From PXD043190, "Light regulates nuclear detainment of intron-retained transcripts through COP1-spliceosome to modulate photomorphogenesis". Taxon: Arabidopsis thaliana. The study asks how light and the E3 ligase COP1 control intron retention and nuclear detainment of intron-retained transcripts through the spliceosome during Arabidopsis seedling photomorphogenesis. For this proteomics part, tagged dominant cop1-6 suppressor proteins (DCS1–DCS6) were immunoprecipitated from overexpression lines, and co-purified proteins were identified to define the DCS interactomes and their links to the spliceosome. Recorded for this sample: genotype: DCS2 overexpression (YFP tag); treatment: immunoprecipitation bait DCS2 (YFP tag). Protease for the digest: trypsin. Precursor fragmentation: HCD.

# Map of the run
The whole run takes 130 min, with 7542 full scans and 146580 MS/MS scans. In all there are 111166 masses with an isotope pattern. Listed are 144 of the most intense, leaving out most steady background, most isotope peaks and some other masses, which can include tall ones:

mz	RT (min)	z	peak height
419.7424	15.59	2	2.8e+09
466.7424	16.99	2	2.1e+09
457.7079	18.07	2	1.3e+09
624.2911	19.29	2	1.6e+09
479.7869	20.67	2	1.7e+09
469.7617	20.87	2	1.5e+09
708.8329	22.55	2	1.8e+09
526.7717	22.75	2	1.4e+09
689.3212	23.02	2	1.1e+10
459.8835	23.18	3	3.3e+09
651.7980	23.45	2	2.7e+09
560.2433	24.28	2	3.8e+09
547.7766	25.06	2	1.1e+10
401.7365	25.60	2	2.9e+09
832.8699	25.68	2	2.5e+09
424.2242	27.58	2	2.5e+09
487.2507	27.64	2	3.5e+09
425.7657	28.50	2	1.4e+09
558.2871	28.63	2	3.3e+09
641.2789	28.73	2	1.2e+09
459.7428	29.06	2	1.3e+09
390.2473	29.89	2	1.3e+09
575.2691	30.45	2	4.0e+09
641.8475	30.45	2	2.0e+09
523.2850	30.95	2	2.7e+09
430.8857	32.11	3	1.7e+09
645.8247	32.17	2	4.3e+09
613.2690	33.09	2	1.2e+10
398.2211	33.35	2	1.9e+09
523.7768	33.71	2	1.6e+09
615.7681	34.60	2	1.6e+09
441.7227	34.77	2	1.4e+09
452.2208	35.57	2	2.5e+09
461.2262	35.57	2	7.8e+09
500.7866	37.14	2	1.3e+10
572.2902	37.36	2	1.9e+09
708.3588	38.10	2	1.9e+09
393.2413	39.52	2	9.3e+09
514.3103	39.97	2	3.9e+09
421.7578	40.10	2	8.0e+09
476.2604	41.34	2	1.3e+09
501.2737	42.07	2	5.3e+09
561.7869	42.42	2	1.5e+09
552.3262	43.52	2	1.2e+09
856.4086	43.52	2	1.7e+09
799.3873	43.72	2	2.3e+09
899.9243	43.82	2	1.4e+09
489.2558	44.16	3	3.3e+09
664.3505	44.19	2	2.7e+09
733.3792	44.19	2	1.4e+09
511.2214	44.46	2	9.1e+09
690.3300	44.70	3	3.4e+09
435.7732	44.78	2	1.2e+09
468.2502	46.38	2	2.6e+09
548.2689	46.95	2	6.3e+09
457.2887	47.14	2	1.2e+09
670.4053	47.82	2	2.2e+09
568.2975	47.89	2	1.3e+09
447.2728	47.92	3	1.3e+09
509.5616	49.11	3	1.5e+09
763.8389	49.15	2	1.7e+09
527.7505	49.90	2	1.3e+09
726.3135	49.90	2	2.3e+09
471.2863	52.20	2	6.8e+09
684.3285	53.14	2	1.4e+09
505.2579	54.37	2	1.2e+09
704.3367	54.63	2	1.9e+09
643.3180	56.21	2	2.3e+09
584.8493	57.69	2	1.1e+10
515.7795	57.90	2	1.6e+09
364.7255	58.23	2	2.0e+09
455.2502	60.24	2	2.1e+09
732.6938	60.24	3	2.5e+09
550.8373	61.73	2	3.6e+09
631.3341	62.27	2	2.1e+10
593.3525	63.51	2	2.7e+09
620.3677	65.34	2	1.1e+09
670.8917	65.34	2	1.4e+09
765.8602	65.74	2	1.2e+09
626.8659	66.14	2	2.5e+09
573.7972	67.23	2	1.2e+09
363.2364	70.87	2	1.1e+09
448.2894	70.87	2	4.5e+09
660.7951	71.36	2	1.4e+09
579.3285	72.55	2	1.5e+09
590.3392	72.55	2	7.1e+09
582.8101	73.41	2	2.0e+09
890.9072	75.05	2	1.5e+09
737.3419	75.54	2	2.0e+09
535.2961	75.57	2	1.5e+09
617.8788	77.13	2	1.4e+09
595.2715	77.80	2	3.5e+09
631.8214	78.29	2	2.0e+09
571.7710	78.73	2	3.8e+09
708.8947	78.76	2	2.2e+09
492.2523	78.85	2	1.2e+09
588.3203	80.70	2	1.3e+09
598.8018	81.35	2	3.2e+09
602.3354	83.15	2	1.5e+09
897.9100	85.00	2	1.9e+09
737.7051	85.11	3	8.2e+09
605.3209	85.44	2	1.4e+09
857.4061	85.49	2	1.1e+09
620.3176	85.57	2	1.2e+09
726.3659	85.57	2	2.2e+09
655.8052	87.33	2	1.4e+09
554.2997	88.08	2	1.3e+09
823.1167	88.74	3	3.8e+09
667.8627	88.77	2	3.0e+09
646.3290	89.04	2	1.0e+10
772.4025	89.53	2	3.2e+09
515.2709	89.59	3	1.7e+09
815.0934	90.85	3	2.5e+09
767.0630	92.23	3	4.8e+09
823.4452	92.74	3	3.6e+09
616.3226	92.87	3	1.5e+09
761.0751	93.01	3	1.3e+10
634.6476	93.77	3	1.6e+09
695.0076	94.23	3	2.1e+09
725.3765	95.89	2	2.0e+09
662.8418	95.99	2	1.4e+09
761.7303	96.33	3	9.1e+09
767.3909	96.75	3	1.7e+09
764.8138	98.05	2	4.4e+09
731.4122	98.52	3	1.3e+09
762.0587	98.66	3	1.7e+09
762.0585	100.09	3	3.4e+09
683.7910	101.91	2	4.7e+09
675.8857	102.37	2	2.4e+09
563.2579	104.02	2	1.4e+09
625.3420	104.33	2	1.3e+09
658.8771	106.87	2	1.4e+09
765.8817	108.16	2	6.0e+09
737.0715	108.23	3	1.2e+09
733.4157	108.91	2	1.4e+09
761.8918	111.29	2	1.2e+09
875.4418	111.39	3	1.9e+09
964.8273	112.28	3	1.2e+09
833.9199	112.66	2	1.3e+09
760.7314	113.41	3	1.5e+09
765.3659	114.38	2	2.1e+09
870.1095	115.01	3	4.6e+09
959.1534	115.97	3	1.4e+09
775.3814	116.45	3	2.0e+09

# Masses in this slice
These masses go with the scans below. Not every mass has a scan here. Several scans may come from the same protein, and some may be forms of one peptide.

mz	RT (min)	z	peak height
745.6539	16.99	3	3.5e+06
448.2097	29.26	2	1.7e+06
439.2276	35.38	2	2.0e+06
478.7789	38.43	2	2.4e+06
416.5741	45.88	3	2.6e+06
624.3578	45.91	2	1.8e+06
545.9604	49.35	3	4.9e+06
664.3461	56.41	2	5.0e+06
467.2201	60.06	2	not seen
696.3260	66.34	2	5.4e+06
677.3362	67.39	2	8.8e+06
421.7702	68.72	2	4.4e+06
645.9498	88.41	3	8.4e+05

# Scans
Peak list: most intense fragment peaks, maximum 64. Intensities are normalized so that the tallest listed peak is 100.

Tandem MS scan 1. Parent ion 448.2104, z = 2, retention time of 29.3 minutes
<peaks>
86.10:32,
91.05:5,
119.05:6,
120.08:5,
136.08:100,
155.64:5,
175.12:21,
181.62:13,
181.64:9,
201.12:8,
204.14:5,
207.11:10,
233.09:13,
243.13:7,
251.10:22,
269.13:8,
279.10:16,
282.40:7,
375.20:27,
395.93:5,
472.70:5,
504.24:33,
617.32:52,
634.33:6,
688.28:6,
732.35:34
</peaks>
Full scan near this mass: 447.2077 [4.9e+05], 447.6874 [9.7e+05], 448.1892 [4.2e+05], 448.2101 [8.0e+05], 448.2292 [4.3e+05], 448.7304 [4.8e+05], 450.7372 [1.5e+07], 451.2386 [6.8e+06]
Interpretation: YDIEAER
ID confidence: secure
Peaks accounted for: y1 175.12; y3 375.20; y4 504.24; y5 617.32; y6 732.35; b2 279.10; a2 251.10; int IE 243.13; immonium L/I 86.10; immonium Y 136.08

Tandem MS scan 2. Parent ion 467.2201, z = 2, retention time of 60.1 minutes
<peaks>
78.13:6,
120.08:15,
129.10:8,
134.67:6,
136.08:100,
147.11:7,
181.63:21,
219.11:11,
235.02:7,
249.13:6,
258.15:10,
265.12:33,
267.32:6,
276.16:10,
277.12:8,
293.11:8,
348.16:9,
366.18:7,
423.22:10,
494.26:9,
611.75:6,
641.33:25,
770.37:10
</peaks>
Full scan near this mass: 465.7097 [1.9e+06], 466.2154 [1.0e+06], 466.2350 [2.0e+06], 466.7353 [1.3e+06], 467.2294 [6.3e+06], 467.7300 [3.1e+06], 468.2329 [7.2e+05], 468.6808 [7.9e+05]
Interpretation: YEFAFEK
ID confidence: secure
Peaks accounted for: y1 147.11; y2 276.16; y3 423.22; y4 494.26; y5 641.33; y6 770.37; b2 293.11; y1-H2O 129.10; y2-H2O 258.15; a2 265.12; int FA 219.11; int EF 277.12; int FAF 366.18; immonium F 120.08; immonium Y 136.08

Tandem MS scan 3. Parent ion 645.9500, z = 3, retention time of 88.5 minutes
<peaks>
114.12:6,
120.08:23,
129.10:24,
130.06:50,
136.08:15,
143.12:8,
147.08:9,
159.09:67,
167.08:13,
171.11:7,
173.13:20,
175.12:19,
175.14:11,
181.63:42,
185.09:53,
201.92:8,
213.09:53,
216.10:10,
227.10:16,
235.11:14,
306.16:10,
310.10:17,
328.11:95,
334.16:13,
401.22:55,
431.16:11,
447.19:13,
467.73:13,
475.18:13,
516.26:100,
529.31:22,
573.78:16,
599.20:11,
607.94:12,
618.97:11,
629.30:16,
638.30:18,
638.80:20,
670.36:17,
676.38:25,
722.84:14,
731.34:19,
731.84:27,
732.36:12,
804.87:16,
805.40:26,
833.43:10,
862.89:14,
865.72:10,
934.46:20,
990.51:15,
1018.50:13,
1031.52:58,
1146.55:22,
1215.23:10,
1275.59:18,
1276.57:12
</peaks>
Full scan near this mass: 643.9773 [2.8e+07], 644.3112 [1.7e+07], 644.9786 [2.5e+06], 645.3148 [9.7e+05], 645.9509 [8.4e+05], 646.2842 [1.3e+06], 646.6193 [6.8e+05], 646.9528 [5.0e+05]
Interpretation: DPDFWEDPEEFKPER
ID confidence: secure
Peaks accounted for: y1 175.12; y3 401.22; y4 529.31; y5 676.38; y7 934.46; y7++ 467.73; y8 1031.52; y8++ 516.26; y9 1146.55; y9++ 573.78; y10 1275.59; y10++ 638.30; y11++ 731.34; y12++ 804.87; b2 213.09; b3 328.11; b4 475.18; y10-H2O++ 629.30; b3-H2O 310.10; a2 185.09; a4 447.19; int PE 227.10; int FW-CO 306.16; int FW 334.16; immonium F 120.08; immonium W 159.09; y10++ 13C 638.80; y11++ 13C 731.84

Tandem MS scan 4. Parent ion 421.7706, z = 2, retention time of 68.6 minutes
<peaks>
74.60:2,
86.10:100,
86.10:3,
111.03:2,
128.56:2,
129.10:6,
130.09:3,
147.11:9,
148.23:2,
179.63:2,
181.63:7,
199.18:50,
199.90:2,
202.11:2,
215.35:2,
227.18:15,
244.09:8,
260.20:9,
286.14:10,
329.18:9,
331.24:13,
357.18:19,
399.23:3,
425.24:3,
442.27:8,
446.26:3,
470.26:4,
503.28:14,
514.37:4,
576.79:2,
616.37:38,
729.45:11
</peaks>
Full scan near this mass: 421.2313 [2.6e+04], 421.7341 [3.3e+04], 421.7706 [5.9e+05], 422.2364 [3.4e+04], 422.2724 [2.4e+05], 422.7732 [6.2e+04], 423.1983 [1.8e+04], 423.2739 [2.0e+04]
Interpretation: LLLGDALK
ID confidence: secure
Peaks accounted for: y1 147.11; y2 260.20; y3 331.24; y4 446.26; y5 503.28; y6 616.37; y7 729.45; b2 227.18; y1-H2O 129.10; y1-NH3 130.09; a2 199.18; int GDA 244.09; int LGD 286.14; int LGDA 357.18; int LLGD 399.23; immonium L/I 86.10

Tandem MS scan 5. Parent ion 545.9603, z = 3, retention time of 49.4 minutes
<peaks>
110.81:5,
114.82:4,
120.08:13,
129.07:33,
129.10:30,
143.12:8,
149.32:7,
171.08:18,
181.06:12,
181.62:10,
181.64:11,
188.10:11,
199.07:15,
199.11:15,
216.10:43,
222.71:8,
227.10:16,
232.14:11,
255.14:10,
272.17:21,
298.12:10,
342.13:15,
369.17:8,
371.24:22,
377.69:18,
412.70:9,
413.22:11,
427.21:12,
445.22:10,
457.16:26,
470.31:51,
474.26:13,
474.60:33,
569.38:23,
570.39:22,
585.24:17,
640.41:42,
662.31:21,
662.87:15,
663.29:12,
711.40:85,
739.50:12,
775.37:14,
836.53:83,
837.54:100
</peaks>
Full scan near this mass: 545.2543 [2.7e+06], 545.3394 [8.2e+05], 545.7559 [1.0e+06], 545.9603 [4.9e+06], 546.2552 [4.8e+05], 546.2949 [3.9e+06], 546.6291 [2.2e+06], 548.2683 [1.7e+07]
Interpretation: TNPEDDKPVAVVVPR
ID confidence: secure
Peaks accounted for: y2 272.17; y3 371.24; y4 470.31; y5 569.38; y6 640.41; y8 836.53; y13+++ 474.26; b2 216.10; y2-NH3 255.14; b2-NH3 199.07; a2 188.10; int PED 342.13; int PEDD 457.16

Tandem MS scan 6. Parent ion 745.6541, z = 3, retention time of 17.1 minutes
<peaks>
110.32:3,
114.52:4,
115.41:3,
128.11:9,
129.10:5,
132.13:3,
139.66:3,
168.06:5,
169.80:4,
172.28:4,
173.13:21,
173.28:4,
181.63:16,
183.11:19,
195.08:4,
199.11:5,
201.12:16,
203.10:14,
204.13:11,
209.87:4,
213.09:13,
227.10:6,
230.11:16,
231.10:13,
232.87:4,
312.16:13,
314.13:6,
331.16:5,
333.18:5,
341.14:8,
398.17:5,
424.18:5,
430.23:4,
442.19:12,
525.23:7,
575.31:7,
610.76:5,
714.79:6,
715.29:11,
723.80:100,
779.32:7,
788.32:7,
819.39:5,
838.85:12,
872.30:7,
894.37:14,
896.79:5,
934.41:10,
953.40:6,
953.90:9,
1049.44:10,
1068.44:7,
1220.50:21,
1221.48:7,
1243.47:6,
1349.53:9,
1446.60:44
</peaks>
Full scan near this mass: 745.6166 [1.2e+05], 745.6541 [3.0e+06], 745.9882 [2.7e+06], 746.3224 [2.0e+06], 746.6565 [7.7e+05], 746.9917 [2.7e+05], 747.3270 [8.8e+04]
Interpretation: VTETQTEPEGNDDEDNKEGK
ID confidence: secure
Peaks accounted for: y2 204.13; y3 333.18; y5 575.31; y7 819.39; y8 934.41; y9 1049.44; y9++ 525.23; y11 1220.50; y11++ 610.76; y12 1349.53; y13 1446.60; y13++ 723.80; y14++ 788.32; y15++ 838.85; y17++ 953.40; y19++ 1068.44; b2 201.12; y1-H2O 129.10; y13-H2O++ 714.79; y13-NH3++ 715.29; y14-H2O++ 779.32; y16-NH3++ 894.37; b2-H2O 183.11; b3-H2O 312.16; a2 173.13; int EP-CO 199.11; int TE-CO 203.10; int TE-H2O 213.09; int EP 227.10; int TQ 230.11; int TE 231.10; int TQT 331.16; int PEGN 398.17; y17++ 13C 953.90

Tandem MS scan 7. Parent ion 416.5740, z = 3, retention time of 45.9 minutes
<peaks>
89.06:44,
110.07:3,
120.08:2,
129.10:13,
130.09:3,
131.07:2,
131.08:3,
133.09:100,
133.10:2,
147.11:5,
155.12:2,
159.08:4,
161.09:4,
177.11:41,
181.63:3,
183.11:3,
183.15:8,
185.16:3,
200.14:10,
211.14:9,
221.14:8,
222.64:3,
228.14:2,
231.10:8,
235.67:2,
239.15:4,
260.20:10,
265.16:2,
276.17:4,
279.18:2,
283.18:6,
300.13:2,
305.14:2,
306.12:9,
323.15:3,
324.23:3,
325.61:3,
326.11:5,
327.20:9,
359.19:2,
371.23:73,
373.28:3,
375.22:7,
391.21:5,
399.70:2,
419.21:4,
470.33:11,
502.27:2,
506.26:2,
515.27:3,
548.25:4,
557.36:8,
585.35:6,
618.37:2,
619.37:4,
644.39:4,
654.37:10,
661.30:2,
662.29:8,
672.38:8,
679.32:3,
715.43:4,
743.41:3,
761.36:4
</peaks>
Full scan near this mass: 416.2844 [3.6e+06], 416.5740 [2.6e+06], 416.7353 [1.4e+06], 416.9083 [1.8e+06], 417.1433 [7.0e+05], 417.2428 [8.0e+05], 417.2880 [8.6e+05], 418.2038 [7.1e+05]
Interpretation: QGHIENVPILK
ID confidence: probable
Peaks accounted for: y1 147.11; y2 260.20; y3 373.28; y4 470.33; y4++ 235.67; b3 323.15; b6 679.32; y1-H2O 129.10; y1-NH3 130.09; b3-H2O 305.14; b3-NH3 306.12; b4-NH3 419.21; b5-NH3 548.25; b6-H2O 661.30; b6-NH3 662.29; b7-NH3 761.36; immonium H 110.07

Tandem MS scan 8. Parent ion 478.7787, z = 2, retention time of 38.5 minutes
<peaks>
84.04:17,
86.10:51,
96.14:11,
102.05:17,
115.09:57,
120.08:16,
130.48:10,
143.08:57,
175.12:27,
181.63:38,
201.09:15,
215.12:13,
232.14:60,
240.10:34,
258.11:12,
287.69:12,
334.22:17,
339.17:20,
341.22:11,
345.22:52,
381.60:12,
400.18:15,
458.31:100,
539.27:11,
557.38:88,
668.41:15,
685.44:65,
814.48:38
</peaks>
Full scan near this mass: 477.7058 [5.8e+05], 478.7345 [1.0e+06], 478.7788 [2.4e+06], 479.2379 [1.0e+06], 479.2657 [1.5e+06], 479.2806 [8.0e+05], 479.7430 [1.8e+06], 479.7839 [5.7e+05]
Interpretation: AAEQVLIGR
ID confidence: secure
Peaks accounted for: y1 175.12; y2 232.14; y3 345.22; y4 458.31; y5 557.38; y6 685.44; y7 814.48; b2 143.08; b4 400.18; y2-NH3 215.12; y6-NH3 668.41; a2 115.09; int AE 201.09; int EQ-H2O 240.10; int EQ 258.11; int QVL 341.22; immonium E-H2O 84.04; immonium L/I 86.10; immonium E 102.05

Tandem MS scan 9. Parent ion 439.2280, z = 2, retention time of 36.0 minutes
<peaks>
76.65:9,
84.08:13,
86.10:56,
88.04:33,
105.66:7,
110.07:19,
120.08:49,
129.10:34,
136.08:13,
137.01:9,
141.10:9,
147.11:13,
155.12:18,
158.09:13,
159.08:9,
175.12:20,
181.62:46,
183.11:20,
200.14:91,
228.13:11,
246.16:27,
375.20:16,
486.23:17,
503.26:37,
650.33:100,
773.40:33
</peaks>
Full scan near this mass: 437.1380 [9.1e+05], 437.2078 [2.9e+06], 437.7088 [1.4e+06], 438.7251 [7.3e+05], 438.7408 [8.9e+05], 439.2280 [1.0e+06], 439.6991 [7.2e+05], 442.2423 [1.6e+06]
Interpretation: NLFQEAR
ID confidence: probable
Peaks accounted for: y1 175.12; y2 246.16; y5 650.33; b2 228.13; b3 375.20; b4 503.26; y1-NH3 158.09; b4-NH3 486.23; a2 200.14; immonium L/I 86.10; immonium F 120.08

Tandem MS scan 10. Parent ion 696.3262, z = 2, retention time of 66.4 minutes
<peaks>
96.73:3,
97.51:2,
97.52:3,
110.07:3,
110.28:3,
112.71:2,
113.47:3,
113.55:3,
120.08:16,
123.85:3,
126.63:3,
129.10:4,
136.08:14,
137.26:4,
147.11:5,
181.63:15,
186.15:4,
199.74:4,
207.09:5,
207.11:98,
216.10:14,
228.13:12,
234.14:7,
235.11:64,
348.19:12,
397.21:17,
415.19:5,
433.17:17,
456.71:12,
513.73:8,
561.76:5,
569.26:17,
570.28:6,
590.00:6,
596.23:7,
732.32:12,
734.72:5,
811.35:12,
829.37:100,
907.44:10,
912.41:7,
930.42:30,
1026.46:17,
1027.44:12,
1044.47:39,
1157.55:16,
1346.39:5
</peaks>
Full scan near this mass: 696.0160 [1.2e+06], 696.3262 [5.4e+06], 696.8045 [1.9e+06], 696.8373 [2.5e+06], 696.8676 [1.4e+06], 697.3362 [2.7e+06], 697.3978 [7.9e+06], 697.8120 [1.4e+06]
Interpretation: SFINTPYGDYSK
ID confidence: secure
Peaks accounted for: y1 147.11; y2 234.14; y3 397.21; y5 569.26; y6 732.32; y7 829.37; y7++ 415.19; y8 930.42; y9 1044.47; y10 1157.55; b2 235.11; b3 348.19; y1-H2O 129.10; y8-H2O 912.41; y8-H2O++ 456.71; y9-H2O 1026.46; y9-NH3 1027.44; y9-H2O++ 513.73; y10-H2O++ 570.28; a2 207.11; int NT 216.10; int IN 228.13; int PYGD 433.17; int PYGDY 596.23; immonium F 120.08; immonium Y 136.08

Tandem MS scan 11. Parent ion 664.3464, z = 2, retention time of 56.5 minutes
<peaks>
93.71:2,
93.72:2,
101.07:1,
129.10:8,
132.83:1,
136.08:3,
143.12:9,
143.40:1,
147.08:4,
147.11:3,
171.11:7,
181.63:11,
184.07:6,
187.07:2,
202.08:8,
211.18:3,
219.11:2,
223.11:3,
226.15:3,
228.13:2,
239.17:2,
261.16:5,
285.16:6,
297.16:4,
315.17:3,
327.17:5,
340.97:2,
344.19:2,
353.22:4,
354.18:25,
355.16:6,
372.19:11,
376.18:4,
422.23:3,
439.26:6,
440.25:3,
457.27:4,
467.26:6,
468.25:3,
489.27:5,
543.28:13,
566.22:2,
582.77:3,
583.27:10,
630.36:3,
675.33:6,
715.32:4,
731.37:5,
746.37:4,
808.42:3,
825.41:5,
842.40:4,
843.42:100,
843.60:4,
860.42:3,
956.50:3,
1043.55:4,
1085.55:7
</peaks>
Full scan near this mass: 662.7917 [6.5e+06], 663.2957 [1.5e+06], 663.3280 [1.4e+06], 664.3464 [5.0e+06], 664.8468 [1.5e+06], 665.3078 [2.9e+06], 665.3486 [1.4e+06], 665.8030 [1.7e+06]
Interpretation: GINSIPAGELDGGK
ID confidence: secure
Peaks accounted for: y1 147.11; y3 261.16; y4 376.18; y5 489.27; y7 675.33; y8 746.37; y9 843.42; y10 956.50; y11 1043.55; b2 171.11; b3 285.16; b4 372.19; y1-H2O 129.10; y9-H2O 825.41; b4-H2O 354.18; b4-NH3 355.16; b5-H2O 467.26; b5-NH3 468.25; a2 143.12; a4 344.19; int NS-H2O 184.07; int GE 187.07; int NS 202.08; int IN 228.13; int INS-H2O 297.16; int INS 315.17; int PAGELD 583.27

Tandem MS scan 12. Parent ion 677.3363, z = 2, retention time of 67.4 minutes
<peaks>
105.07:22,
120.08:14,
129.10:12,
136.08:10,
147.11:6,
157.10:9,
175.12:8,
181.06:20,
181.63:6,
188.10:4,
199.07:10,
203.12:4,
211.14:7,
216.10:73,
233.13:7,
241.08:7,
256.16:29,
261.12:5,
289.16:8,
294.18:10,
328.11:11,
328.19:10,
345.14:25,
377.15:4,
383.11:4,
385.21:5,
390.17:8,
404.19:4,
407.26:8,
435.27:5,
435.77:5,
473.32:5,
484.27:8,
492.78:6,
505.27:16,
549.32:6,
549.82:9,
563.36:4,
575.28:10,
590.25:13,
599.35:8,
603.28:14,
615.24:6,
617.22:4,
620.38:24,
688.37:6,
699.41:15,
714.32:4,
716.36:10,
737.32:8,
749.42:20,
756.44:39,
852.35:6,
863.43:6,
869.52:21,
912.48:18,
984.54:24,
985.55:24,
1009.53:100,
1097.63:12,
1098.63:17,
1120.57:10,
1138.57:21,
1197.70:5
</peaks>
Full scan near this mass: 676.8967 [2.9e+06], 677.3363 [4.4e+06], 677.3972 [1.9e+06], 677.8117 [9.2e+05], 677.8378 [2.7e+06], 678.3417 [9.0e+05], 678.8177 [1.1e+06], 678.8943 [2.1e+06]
Interpretation: SQEPYEGGVLFK
ID confidence: secure
Peaks accounted for: y1 147.11; y2 294.18; y3 407.26; y5 563.36; y6 620.38; y7 749.42; y8 912.48; y9 1009.53; y9++ 505.27; y10 1138.57; b2 216.10; b3 345.14; y1-H2O 129.10; y10-H2O 1120.57; b2-NH3 199.07; b3-NH3 328.11; a2 188.10; int GV 157.10; int PY-CO 233.13; int PY 261.12; int EPY 390.17; int PYEGGV 603.28; immonium F 120.08; immonium Y 136.08

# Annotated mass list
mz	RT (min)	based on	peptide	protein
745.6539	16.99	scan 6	VTETQTEPEGNDDEDNKEGK	EGY2
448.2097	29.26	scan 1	YDIEAER	At1g14910 (or a close relative)
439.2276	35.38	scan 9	NLFQEAR	FTSH10
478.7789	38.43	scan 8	AAEQVLIGR	FTSH10
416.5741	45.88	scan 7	QGHIENVPILK	Aluminum induced protein with YGL and LRDR motifs (Q9LIL3)
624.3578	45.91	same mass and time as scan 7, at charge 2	QGHIENVPILK	Aluminum induced protein with YGL and LRDR motifs (Q9LIL3)
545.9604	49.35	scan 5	TNPEDDKPVAVVVPR	EGY2
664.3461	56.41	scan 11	GINSIPAGELDGGK	EGY2
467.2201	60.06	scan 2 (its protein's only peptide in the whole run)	YEFAFEK	At3g11230 (rests on one peptide)
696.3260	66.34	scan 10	SFINTPYGDYSK	CYP705A5
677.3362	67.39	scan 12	SQEPYEGGVLFK	EGY2
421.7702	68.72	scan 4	LLLGDALK	EGY2
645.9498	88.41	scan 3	DPDFWEDPEEFKPER	CYP705A5

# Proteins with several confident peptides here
- Scans 3 and 10: 2 peptides of Cytochrome P450 705A5 (CYP705A5, Q9FI39). These scans cover residues 125-136 and 410-424 of its 511 residues.
- Scans 4, 5, 6, 11 and 12: 5 peptides of Probable zinc metalloprotease EGY2, chloroplastic (EGY2, Q9FFK3). These scans cover residues 65-84, 201-212, 244-258, 421-428 and 450-463 of its 556 residues.
- Scans 8 and 9: 2 peptides of ATP-dependent zinc metalloprotease FTSH 10, mitochondrial (FTSH10, Q8VZI8). These scans cover residues 410-416 and 652-660 of its 813 residues.